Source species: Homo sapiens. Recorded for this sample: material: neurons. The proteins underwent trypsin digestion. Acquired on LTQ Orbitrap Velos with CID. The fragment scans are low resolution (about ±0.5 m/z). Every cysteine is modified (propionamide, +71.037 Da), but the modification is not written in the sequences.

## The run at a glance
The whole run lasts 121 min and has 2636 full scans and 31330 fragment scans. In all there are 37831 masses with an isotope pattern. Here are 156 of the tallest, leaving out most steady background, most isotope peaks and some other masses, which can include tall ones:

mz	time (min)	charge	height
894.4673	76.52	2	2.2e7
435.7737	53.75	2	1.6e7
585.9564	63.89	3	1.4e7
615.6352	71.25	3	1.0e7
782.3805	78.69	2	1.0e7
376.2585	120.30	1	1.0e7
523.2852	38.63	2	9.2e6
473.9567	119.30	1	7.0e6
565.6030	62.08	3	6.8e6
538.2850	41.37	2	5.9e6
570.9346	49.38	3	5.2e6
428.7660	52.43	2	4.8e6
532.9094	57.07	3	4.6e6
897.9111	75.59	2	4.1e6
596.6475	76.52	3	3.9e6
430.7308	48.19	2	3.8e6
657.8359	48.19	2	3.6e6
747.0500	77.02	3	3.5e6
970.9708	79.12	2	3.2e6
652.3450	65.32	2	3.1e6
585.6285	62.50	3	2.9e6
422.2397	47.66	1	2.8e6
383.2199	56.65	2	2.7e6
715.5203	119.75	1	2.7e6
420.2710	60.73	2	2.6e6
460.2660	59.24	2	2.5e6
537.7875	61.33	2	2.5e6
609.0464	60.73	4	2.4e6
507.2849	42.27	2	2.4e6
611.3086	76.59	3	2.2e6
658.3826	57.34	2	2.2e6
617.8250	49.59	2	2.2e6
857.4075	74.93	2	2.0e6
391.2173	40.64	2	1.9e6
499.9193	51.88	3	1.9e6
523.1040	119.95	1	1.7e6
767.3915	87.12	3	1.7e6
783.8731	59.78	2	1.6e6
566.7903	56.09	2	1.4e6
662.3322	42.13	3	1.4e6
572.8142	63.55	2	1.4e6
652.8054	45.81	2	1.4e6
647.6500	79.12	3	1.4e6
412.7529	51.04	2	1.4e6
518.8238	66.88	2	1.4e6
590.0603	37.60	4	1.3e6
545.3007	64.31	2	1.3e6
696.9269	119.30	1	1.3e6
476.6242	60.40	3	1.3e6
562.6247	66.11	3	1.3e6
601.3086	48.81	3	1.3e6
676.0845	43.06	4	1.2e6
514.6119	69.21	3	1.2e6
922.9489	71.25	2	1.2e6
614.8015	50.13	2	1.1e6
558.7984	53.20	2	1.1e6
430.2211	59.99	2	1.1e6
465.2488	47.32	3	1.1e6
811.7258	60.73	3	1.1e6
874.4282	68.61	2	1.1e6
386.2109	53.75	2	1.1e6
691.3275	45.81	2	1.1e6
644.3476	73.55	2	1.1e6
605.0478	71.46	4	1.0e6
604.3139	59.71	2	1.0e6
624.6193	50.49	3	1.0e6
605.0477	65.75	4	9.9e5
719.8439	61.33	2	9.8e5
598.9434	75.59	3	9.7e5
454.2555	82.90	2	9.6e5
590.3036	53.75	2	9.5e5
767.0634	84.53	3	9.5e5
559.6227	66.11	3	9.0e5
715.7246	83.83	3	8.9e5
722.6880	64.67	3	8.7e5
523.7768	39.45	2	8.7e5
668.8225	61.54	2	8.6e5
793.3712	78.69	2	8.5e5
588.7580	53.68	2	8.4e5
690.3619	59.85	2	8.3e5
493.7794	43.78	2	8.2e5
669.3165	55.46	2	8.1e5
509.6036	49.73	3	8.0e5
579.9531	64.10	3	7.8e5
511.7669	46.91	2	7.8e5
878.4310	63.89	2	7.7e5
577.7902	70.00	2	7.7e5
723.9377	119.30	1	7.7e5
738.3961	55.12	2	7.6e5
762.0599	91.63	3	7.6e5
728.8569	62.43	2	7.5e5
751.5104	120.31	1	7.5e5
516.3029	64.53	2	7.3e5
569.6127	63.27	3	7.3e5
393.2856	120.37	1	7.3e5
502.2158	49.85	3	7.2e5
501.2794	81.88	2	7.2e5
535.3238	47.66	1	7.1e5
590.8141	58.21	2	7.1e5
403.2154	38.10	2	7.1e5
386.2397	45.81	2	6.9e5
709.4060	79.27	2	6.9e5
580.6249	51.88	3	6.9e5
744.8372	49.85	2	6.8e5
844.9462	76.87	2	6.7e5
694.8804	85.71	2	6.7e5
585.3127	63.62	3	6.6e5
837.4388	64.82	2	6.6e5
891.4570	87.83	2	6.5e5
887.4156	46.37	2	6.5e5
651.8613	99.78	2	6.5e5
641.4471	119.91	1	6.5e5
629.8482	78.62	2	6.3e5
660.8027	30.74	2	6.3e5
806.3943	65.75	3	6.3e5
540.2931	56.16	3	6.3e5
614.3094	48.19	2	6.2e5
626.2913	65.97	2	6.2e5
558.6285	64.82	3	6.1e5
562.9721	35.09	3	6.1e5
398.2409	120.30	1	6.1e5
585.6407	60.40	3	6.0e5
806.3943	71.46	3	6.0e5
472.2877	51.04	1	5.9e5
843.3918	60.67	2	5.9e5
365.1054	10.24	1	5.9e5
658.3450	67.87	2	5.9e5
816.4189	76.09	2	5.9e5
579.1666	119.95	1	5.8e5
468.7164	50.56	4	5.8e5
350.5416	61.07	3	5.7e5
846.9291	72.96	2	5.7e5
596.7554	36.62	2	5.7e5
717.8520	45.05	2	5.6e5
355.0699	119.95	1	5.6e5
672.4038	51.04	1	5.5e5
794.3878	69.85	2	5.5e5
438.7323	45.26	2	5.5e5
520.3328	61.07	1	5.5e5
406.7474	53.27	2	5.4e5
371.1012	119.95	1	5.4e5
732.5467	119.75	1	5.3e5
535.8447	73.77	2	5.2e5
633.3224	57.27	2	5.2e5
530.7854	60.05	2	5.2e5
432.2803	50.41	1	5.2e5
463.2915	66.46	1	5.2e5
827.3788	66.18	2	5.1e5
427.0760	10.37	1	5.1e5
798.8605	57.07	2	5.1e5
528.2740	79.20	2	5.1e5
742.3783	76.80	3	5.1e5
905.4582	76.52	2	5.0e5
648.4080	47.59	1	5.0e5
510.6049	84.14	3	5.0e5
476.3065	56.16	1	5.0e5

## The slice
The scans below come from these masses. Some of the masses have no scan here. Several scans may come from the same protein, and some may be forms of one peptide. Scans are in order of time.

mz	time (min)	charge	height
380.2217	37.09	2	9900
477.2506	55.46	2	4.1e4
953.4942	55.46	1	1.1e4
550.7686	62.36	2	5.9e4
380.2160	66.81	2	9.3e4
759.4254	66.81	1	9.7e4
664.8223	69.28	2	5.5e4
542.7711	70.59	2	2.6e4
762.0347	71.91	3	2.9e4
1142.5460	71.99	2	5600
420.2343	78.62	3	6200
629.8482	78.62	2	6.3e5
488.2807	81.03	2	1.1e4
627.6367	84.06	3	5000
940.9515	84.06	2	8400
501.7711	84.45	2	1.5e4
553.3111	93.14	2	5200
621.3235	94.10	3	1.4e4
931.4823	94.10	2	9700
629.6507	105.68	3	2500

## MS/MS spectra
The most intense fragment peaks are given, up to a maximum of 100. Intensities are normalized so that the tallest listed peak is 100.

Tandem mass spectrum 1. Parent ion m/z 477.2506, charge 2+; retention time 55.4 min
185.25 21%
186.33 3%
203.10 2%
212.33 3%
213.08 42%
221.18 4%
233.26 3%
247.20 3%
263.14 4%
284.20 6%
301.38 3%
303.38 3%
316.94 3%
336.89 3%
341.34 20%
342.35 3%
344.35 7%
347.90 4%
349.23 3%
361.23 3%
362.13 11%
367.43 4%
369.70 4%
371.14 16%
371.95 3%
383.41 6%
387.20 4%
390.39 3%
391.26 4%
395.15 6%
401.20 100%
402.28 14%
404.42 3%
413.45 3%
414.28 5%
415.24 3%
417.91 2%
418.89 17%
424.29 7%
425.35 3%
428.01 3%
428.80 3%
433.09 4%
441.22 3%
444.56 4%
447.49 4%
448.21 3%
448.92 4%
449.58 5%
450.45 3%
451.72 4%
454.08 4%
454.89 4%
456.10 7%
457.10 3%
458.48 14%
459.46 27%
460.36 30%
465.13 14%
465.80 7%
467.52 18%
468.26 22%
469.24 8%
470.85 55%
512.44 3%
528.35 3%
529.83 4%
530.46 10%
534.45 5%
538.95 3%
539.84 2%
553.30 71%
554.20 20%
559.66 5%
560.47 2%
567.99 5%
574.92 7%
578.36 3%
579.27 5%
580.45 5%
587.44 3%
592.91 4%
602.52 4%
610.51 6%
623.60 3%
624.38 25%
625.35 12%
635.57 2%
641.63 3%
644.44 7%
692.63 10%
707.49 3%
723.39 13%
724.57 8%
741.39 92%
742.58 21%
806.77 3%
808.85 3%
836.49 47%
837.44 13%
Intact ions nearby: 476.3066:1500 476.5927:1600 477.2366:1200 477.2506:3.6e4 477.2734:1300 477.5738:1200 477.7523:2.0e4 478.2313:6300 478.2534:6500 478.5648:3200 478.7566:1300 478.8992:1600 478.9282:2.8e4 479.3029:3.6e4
Peak labels: {"247.20": "y2 +EV", "401.20": "y4 +GP", "741.39": "y8", "213.08": "b2 +LV", "424.29": "b5 +PGG", "553.30": "b6 +E", "707.49": "b8 +GP", "836.49": "b9 +E", "723.39": "y8-H2O", "349.23": "b4-H2O", "185.25": "a2", "468.26": "prec-H2O(2+)", "402.28": "y4 13C", "425.35": "b5 13C", "554.20": "b6 13C", "742.58": "y8 13C", "837.44": "b9 13C"}
Leading candidate: LVPGGEGPEV (0.99)
Source protein: U6 snRNA-associated Sm-like protein LSm5 (LSM5, Q9Y4Y9)

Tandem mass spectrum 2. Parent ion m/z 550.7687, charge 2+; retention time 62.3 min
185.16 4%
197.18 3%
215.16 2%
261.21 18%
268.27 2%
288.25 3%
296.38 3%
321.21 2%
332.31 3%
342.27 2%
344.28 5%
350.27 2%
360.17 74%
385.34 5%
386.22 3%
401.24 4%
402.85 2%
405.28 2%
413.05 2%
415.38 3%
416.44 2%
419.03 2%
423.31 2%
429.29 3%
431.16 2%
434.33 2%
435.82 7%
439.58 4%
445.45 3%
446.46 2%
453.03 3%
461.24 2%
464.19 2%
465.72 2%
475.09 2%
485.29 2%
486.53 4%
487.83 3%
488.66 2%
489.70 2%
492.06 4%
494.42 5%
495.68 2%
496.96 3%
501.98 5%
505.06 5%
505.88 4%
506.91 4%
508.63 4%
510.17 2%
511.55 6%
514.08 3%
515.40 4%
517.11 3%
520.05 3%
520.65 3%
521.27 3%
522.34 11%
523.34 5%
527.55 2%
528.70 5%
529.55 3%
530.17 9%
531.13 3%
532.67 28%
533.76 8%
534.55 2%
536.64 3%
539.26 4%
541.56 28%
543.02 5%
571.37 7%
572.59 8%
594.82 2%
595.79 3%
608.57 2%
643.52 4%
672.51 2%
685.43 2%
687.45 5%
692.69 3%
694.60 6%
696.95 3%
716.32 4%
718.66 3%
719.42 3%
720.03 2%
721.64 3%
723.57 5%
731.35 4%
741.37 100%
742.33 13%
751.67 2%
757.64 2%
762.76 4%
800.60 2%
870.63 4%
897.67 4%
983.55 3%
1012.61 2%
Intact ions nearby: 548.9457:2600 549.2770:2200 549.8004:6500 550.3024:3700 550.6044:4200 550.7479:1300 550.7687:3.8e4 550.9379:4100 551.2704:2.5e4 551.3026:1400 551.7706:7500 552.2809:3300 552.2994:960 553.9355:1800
Against scan 1, this peptide measures about 147.04 Da heavier. Recurring here: scan 1's y4 and y8. Moved by the same mass: that scan's b2 to 360.17 (b3 here), b5 to 571.37 (b6 here), b9 to 983.55 (b10 here).
Peak labels: {"344.28": "y3 +PEV", "401.24": "y4 +G", "530.17": "y5 +E", "741.37": "y8 +PGG", "261.21": "b2 +M(+15.99)L", "360.17": "b3 +V", "571.37": "b6 +PGG", "983.55": "b10", "342.27": "b3-H2O", "332.31": "a3", "429.29": "a4", "541.56": "prec-H2O(2+)", "531.13": "y5 13C", "742.33": "y8 13C"}
Leading candidate: M(+15.99)LVPGGEGPEV (0.99)
Source protein: U6 snRNA-associated Sm-like protein LSm5 (LSM5, Q9Y4Y9)

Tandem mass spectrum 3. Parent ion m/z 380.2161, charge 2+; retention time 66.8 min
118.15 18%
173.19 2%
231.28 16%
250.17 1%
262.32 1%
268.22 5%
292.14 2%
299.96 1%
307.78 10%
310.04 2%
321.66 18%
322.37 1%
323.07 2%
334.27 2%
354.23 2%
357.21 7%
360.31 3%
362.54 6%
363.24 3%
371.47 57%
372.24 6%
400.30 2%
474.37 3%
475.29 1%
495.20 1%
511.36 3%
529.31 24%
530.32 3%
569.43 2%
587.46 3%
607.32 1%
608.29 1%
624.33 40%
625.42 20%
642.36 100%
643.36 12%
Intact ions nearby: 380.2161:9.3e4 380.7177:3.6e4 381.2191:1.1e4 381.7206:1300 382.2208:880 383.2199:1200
Peak labels: {"118.15": "y1 +V", "231.28": "y2 +L", "360.31": "y3 +E", "474.37": "y4 +N", "587.46": "y5 +I", "400.30": "b4", "529.31": "b5 +E", "642.36": "b6 +L", "268.22": "b3-H2O", "511.36": "b5-H2O", "624.33": "b6-H2O", "371.47": "prec-H2O(2+)", "475.29": "y4 13C", "530.32": "b5 13C", "643.36": "b6 13C"}
Leading candidate: ATINELV (0.99)
Source protein: Thioredoxin (TXN, P10599) (or a close relative)

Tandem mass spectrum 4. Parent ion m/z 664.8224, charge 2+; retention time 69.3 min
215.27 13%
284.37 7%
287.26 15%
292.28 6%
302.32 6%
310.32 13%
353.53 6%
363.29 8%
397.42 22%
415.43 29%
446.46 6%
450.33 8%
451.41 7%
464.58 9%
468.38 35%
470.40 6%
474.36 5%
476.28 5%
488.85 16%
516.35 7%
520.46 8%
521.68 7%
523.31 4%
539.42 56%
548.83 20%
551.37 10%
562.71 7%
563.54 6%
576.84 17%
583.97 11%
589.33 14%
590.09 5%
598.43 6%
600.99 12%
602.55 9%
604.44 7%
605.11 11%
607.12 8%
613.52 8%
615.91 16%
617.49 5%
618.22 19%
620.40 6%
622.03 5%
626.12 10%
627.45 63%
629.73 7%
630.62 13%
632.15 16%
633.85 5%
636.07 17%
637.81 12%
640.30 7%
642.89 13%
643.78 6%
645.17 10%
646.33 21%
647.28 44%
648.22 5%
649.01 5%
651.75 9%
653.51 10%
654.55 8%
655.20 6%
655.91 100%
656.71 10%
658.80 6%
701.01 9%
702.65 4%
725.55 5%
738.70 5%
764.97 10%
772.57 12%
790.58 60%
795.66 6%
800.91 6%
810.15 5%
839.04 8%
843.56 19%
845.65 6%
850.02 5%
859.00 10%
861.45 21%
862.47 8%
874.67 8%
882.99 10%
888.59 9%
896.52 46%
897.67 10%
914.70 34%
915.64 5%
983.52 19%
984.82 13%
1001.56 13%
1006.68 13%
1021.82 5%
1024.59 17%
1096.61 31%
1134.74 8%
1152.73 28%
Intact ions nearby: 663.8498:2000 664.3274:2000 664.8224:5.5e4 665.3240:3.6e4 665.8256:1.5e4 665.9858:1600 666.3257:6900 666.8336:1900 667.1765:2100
Peak labels: {"468.38": "y5", "539.42": "y6 +A", "914.70": "y9 +PDY", "1001.56": "y10 +S", "215.27": "b2 +LT", "415.43": "b4 +IS", "627.45": "b6 +PD", "790.58": "b7 +Y", "861.45": "b8 +A", "1024.59": "b9 +Y", "1152.73": "b11 +GA", "287.26": "y4-H2O", "450.33": "y5-H2O", "310.32": "b3-H2O", "397.42": "b4-H2O", "772.57": "b7-H2O", "843.56": "b8-H2O", "1006.68": "b9-H2O", "1134.74": "b11-H2O", "655.91": "prec-H2O(2+)", "862.47": "b8 13C", "915.64": "y9 13C"}
Leading candidate: LTISPDYAYGATG (0.99)
Source protein: Peptidyl-prolyl cis-trans isomerase FKBP1A (FKBP1A, P62942) (or a close relative)

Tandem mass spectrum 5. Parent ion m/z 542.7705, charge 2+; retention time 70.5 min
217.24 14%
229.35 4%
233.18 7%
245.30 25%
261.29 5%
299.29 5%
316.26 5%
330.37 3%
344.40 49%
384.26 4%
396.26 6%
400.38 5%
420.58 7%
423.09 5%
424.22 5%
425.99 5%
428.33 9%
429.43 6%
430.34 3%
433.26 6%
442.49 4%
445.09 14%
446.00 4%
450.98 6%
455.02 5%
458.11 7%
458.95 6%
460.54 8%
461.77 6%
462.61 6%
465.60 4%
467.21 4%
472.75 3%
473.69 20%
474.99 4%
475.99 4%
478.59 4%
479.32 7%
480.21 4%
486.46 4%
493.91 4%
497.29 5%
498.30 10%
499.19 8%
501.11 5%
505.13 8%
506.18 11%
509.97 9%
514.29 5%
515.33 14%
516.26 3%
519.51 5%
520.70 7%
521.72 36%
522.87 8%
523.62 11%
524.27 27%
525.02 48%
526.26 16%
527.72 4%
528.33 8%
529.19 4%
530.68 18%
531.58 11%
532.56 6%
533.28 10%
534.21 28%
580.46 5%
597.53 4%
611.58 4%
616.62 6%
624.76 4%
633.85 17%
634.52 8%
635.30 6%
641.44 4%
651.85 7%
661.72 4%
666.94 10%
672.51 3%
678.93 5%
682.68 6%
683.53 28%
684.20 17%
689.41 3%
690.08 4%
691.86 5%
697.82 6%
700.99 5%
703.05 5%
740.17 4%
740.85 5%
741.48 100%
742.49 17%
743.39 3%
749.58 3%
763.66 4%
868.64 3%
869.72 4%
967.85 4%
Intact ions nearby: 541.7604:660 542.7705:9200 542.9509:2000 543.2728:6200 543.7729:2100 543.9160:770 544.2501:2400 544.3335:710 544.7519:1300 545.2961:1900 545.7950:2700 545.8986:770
Peak labels: {"741.48": "y8", "245.30": "b2 +ML", "498.30": "b5 +VPG", "217.24": "a2", "316.26": "a3", "344.40": "y3 or b3", "534.21": "prec-H2O(2+)", "742.49": "y8 13C"}
Leading candidate: MLVPGGEGPEV (0.95)
Source protein: U6 snRNA-associated Sm-like protein LSm5 (LSM5, Q9Y4Y9)

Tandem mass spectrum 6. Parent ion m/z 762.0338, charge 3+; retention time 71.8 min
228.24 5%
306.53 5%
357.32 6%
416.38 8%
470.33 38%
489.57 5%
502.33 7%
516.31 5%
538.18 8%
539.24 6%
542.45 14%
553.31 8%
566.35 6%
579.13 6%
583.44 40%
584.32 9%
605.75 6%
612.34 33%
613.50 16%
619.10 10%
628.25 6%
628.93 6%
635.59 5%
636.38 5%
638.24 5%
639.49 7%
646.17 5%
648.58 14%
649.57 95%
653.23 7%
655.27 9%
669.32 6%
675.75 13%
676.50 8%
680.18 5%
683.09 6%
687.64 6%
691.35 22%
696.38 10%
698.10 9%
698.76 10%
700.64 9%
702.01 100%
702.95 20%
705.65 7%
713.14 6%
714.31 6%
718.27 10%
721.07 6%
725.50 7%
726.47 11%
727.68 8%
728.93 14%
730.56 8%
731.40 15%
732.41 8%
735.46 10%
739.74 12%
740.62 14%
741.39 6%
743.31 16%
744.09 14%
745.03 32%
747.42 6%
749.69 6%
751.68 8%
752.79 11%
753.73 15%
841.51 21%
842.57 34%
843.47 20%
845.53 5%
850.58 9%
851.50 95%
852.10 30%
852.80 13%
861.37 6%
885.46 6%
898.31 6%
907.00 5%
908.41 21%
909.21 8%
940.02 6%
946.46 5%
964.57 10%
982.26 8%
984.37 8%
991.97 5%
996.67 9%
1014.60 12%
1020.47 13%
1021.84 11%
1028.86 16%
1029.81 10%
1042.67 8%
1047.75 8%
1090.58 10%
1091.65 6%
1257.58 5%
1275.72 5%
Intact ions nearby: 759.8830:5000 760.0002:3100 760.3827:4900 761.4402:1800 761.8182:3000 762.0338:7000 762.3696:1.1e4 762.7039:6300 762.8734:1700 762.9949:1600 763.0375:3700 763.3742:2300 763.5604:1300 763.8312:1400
Peak labels: {"416.38": "y3 +LQR", "612.34": "y5 +PV", "841.51": "y7 +ND", "579.13": "y10(2+) +EGE", "700.64": "y12(2+) +EN", "851.50": "y14(2+) +CQ", "908.41": "y15(2+) +I", "964.57": "y16(2+) +L", "228.24": "b2 +NI", "357.32": "b3 +E", "470.33": "b4 +L", "583.44": "b5 +I", "1014.60": "b8 +CQE", "1257.58": "b10 +NE", "842.57": "y14-H2O(2+)", "566.35": "b5-NH3", "584.32": "b5 13C", "613.50": "y5 13C"}
Leading candidate: NIELICQENEGENDPVLQR (0.99)
Source protein: Microtubule-associated protein RP/EB family member 1 (MAPRE1, Q15691)

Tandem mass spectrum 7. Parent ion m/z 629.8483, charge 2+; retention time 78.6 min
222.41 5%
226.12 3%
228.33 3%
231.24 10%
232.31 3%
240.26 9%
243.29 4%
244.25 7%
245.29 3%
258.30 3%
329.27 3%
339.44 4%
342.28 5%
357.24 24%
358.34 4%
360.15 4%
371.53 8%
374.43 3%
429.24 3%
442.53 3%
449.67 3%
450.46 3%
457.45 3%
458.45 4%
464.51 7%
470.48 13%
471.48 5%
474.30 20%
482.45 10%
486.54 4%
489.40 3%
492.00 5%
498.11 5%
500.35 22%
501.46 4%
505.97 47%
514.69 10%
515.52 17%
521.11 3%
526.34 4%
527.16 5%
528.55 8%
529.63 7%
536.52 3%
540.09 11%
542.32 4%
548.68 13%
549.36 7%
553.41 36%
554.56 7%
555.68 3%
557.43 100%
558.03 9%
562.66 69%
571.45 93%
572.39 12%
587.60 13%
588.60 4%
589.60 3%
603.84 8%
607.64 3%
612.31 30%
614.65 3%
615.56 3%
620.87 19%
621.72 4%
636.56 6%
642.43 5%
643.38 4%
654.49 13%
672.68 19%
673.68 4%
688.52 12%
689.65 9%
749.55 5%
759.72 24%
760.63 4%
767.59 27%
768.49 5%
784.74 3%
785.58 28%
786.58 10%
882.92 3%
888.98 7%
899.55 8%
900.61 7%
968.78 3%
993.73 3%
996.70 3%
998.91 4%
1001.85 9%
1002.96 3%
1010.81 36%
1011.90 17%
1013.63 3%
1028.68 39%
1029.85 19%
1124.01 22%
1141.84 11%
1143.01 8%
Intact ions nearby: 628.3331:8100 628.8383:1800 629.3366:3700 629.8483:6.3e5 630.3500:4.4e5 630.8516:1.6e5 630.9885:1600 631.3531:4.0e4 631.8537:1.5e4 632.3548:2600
Compared with scan 3, this peptide measures about 499.26 Da heavier. Recurring here: that scan's y2, y4 and y5. Shifted by that mass: that scan's b4 to 899.55 (b8 here), b5 to 1028.68 (b9 here), b6 to 1141.84 (b10 here).
Peak labels: {"231.24": "y2 +LV", "474.30": "y4 +NE", "587.60": "y5 +I", "688.52": "y6 +T", "759.72": "y7 +A", "1001.85": "y9 +LE", "258.30": "b2 +EK", "500.35": "b4 +LE", "571.45": "b5 +A", "672.68": "b6 +T", "785.58": "b7 +I", "899.55": "b8 +N", "1028.68": "b9 +E", "1141.84": "b10 +L", "342.28": "y3-H2O", "457.45": "y4-NH3", "240.26": "b2-H2O", "482.45": "b4-H2O", "553.41": "b5-H2O", "654.49": "b6-H2O", "767.59": "b7-H2O", "620.87": "prec-H2O(2+)", "501.46": "b4 13C", "572.39": "b5 13C", "588.60": "y5 13C", "673.68": "b6 13C", "760.63": "y7 13C", "786.58": "b7 13C", "1002.96": "y9 13C", "1029.85": "b9 13C", "1143.01": "b10 13C"}
Leading candidate: EKLEATINELV (0.99)
Source protein: Thioredoxin (TXN, P10599)

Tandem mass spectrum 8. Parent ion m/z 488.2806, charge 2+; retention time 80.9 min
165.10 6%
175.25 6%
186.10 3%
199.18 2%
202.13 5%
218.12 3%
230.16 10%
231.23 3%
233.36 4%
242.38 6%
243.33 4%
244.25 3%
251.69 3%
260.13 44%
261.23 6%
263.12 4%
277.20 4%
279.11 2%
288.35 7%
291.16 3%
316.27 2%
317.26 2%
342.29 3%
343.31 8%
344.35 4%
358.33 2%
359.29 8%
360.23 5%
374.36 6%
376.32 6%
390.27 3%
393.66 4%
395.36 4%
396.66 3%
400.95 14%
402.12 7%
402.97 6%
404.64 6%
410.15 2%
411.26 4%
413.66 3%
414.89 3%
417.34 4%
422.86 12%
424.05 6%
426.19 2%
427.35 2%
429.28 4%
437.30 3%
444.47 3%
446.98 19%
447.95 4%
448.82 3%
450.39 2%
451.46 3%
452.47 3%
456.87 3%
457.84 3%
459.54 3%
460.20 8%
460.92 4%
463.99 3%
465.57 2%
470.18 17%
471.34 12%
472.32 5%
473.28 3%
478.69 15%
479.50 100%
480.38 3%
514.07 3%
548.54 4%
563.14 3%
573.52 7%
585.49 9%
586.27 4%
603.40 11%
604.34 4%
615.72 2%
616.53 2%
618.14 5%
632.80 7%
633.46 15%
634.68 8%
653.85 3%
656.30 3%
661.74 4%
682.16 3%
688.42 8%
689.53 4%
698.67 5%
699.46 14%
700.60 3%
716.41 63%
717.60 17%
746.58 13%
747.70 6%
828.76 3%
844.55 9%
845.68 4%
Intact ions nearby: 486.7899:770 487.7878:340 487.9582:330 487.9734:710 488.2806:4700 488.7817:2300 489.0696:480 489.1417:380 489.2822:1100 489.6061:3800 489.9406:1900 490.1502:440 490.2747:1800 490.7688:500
Peak labels: {"260.13": "y2 +LK", "359.29": "y3 +V", "699.46": "y6 +LVQ", "277.20": "b2 +M(+15.99)E", "390.27": "b3 +L", "716.41": "b6 +VQV", "479.50": "prec-H2O(2+)", "700.60": "y6 13C", "717.60": "b6 13C"}
Leading candidate: M(+15.99)ELVQVLK (0.95)
Source protein: NADH dehydrogenase [ubiquinone] 1 alpha subcomplex subunit 12 (NDUFA12, Q9UI09)

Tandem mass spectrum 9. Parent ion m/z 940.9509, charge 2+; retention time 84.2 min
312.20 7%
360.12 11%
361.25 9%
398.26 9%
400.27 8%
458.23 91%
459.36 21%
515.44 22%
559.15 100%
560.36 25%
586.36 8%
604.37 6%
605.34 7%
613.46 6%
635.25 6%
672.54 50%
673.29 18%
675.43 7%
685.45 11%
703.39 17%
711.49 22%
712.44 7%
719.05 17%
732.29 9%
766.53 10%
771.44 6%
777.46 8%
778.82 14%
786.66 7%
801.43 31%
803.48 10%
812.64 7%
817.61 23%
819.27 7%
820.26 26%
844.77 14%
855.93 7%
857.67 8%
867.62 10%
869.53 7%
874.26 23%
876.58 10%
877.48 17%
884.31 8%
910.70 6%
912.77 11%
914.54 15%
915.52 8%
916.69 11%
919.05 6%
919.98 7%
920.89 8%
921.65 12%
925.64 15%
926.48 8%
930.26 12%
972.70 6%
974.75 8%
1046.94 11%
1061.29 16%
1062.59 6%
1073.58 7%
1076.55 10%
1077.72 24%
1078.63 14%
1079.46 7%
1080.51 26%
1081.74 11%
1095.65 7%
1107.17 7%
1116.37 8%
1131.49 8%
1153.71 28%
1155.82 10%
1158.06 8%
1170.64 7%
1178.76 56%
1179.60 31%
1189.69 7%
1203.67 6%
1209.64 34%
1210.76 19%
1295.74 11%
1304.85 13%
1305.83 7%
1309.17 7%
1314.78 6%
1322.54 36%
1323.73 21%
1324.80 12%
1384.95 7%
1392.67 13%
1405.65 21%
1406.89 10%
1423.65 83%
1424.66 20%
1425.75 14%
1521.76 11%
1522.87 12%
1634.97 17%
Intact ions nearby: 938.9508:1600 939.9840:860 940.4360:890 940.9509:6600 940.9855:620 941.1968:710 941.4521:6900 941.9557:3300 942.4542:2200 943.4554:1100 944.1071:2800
Peak labels: {"458.23": "y4", "559.15": "y5 +T", "672.54": "y6 +I", "801.43": "y7 +E", "1077.72": "y9 +EF", "1178.76": "y10 +T", "1392.67": "y12 +DV", "1521.76": "y13 +E", "1634.97": "y14 +L", "867.62": "y15(2+) +V", "360.12": "b3 +M(+15.99)VL", "604.37": "b5 +ED", "703.39": "b6 +V", "1080.51": "b9 +TEF", "1209.64": "b10 +E", "1322.54": "b11 +I", "1423.65": "b12 +T", "586.36": "b5-H2O", "685.45": "b6-H2O", "1062.59": "b9-H2O", "1405.65": "b12-H2O", "675.43": "a6", "459.36": "y4 13C", "1078.63": "y9 13C", "1179.60": "y10 13C", "1210.76": "b10 13C", "1323.73": "b11 13C", "1424.66": "b12 13C", "1522.87": "y13 13C"}
Leading candidate: M(+15.99)VLEDVTEFEITPEGR (0.99)
Source protein: U6 snRNA-associated Sm-like protein LSm5 (LSM5, Q9Y4Y9)

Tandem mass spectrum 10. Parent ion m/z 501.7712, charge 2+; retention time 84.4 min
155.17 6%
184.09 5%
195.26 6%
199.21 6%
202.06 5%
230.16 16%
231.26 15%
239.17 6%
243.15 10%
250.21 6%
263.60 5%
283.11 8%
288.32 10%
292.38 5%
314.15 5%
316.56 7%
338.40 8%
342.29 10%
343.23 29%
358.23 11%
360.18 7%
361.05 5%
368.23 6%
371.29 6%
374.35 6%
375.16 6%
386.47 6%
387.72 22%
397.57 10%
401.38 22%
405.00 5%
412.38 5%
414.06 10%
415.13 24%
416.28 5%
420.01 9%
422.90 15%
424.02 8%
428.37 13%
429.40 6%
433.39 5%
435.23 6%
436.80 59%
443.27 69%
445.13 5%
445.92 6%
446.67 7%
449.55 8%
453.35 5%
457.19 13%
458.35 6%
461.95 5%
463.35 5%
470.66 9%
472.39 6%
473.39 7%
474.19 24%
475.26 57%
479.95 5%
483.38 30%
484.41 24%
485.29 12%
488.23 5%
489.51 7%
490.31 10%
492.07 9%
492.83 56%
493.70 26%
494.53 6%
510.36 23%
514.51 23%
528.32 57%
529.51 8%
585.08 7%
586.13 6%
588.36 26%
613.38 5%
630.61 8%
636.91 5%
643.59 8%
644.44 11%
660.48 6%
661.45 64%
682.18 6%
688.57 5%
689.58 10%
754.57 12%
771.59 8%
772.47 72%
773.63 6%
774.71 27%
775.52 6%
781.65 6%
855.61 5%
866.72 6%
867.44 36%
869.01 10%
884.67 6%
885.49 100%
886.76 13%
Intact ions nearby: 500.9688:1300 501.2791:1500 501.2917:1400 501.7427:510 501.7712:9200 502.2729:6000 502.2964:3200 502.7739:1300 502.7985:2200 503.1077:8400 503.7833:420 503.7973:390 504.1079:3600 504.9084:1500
Compared with scan 3, the neutral mass is about 243.11 Da heavier. Recurring here: that scan's y3. Shifted by that mass: scan 3's b5 to 772.47 (b7 here), b6 to 885.49 (b8 here).
Peak labels: {"360.18": "y3 +ELV", "475.26": "y4 +N(+0.98)", "588.36": "y5 +I", "243.15": "b2 +LE", "314.15": "b3 +A", "415.13": "b4 +T", "528.32": "b5 +I", "772.47": "b7 +N(+0.98)E", "885.49": "b8 +L", "510.36": "b5-H2O", "867.44": "b8-H2O", "492.83": "prec-H2O(2+)", "416.28": "b4 13C", "529.51": "b5 13C", "773.63": "b7 13C"}
Leading candidate: LEATIN(+0.98)ELV (0.99)
Source protein: Thioredoxin (TXN, P10599)

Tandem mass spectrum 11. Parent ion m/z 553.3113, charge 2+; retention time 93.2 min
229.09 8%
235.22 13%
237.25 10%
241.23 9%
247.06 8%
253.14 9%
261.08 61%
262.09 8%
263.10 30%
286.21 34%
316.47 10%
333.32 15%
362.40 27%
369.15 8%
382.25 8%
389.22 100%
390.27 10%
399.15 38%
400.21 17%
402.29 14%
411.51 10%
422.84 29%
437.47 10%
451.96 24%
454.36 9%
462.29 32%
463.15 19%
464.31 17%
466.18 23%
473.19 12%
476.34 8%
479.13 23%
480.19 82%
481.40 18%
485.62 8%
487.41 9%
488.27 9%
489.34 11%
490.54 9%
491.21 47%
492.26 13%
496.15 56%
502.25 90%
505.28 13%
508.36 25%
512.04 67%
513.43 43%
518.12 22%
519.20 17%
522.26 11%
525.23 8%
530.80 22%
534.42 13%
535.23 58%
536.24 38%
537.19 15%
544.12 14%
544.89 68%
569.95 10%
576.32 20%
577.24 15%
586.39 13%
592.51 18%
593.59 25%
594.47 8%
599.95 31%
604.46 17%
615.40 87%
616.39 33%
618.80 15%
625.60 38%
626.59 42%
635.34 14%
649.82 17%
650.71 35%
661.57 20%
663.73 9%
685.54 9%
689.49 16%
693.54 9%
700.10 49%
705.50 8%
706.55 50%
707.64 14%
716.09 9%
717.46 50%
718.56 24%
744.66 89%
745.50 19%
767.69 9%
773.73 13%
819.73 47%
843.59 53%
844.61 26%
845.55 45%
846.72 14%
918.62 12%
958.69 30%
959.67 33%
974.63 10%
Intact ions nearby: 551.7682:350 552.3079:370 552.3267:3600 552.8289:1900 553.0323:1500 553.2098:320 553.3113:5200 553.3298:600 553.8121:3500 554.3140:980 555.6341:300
Peak labels: {"261.08": "y2 +LE", "389.22": "y3 +K", "502.25": "y4 +L", "615.40": "y5 +L", "744.66": "y6 +E", "843.59": "y7 +V", "263.10": "b2 +FD", "491.21": "b4 +VE", "717.46": "b6 +LL", "845.55": "b7 +K", "473.19": "b4-H2O", "235.22": "a2", "958.69": "y8 or b8", "390.27": "y3 13C", "492.26": "b4 13C", "616.39": "y5 13C", "718.56": "b6 13C", "745.50": "y6 13C", "844.61": "y7 13C", "846.72": "b7 13C"}
Leading candidate: FDVELLKLE (0.99)
Source protein: Peptidyl-prolyl cis-trans isomerase FKBP1A (FKBP1A, P62942) (or a close relative)

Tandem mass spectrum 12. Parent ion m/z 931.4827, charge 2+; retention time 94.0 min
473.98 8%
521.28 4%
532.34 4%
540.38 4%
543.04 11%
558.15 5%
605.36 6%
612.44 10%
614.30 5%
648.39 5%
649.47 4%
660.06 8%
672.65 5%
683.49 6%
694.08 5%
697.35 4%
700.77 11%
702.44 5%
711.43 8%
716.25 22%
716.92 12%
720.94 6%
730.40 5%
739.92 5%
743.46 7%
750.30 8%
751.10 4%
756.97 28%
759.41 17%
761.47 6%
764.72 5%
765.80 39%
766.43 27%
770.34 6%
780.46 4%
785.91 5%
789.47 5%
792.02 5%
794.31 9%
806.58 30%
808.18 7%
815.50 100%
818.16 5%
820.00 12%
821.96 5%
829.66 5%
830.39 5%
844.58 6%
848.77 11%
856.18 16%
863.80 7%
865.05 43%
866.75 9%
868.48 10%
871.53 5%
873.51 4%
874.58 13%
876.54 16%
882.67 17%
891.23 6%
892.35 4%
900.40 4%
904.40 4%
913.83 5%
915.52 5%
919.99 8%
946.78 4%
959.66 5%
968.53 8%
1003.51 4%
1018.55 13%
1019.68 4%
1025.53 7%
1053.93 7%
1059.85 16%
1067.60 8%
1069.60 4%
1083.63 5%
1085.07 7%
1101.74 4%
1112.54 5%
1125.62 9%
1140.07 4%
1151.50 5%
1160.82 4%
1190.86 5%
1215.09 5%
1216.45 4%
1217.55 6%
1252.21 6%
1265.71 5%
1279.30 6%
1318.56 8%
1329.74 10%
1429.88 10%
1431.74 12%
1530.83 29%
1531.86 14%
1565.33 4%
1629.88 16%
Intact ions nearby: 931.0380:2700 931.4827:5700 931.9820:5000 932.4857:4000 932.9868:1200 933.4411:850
Peak labels: {"844.58": "y8", "915.52": "y9 +A", "648.39": "b6", "761.47": "b7 +L", "876.54": "b8 +D", "1018.55": "b10 +AA", "660.06": "b13(2+) +GDK", "1431.74": "b14 +L", "1530.83": "b15 +V", "765.80": "b15(2+)", "1629.88": "b16 +V", "815.50": "b16(2+)", "865.05": "b17(2+) +V", "968.53": "y10-H2O", "1083.63": "y11-H2O", "743.46": "b7-H2O", "1019.68": "b10 13C", "1531.86": "b15 13C"}
Leading candidate: TAFQEALDAAGDKLVVVD (0.99)
Source protein: Thioredoxin (TXN, P10599)

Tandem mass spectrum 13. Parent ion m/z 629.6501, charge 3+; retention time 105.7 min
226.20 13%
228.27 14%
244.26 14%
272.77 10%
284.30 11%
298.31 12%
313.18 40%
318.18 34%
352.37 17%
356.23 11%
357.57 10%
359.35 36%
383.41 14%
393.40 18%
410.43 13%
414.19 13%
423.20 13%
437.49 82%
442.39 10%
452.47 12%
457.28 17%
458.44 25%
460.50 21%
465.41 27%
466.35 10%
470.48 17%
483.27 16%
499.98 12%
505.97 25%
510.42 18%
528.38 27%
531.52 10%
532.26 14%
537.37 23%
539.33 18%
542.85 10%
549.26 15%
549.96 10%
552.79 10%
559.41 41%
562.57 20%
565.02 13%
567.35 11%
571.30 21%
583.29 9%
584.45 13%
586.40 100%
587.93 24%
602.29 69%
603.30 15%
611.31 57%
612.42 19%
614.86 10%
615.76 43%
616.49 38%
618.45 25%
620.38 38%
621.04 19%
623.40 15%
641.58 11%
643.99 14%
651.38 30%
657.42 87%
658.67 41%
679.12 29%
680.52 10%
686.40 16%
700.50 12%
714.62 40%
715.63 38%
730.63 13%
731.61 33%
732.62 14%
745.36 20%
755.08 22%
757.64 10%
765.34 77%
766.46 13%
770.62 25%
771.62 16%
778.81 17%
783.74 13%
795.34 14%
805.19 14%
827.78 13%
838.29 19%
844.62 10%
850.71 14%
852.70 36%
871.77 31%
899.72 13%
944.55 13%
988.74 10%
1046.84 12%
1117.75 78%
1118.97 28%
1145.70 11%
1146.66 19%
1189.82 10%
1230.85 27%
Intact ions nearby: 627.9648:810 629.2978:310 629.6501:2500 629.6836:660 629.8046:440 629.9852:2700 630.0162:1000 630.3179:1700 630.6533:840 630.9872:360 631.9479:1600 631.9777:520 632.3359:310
Peak labels: {"244.26": "y2 +PK", "359.35": "y3 +D", "458.44": "y4 +V", "586.40": "y5 +Q", "657.42": "y6 +A", "899.72": "y8 +EI", "680.52": "y11(2+) +LEW(+31.99)", "284.30": "b3 +ALV", "528.38": "b5 +DE", "641.58": "b6 +L", "988.74": "b8 +EW(+31.99)", "1230.85": "b10 +EI", "615.76": "b10(2+)", "651.38": "b11(2+) +A", "765.34": "b13(2+) +QV", "510.42": "b5-H2O", "559.41": "y9(2+) or b9(2+)", "770.62": "y7 or b7", "1117.75": "y9 or b9"}
Leading candidate: ALVDELEW(+31.99)EIAQVDPK (0.80)
Source protein: Protein canopy homolog 2 (CNPY2, Q9Y2B0), if the peptide is right

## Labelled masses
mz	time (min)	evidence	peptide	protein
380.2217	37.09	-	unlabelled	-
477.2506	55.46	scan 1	LVPGGEGPEV	LSM5
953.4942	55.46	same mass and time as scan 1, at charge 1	LVPGGEGPEV	LSM5
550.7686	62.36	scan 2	M(+15.99)LVPGGEGPEV	LSM5
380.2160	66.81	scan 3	ATINELV	TXN (or a close relative)
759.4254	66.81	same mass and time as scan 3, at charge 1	ATINELV	TXN (or a close relative)
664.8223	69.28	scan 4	LTISPDYAYGATG	FKBP1A (or a close relative)
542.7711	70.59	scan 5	MLVPGGEGPEV	LSM5
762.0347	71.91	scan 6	NIELICQENEGENDPVLQR	MAPRE1
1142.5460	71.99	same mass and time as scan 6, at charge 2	NIELICQENEGENDPVLQR	MAPRE1
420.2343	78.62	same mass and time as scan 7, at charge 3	EKLEATINELV	TXN
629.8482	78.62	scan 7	EKLEATINELV	TXN
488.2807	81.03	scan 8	M(+15.99)ELVQVLK	NDUFA12
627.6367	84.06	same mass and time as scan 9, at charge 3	M(+15.99)VLEDVTEFEITPEGR	LSM5
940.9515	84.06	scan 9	M(+15.99)VLEDVTEFEITPEGR	LSM5
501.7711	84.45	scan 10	LEATIN(+0.98)ELV	TXN
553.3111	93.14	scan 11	FDVELLKLE	FKBP1A (or a close relative)
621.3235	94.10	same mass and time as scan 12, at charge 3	TAFQEALDAAGDKLVVVD	TXN
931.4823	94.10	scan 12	TAFQEALDAAGDKLVVVD	TXN
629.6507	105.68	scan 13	ALVDELEW(+31.99)EIAQVDPK (uncertain)	CNPY2, if the peptide is right

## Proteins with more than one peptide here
- Scans 1, 2, 5 and 9: 3 peptides of U6 snRNA-associated Sm-like protein LSm5 (LSM5, Q9Y4Y9). These scans cover residues 49-64 and 81-91 of its 91 residues.
- Scans 3, 7, 10 and 12: 4 peptides of Thioredoxin (TXN, P10599). These scans cover residues 9-26 and 95-105 of its 105 residues. 1 of the peptides could also come from a close relative.
- Scans 4 and 11: 2 peptides of Peptidyl-prolyl cis-trans isomerase FKBP1A (FKBP1A, P62942). These scans cover residues 75-87 and 100-108 of its 108 residues. Each could also come from a close relative.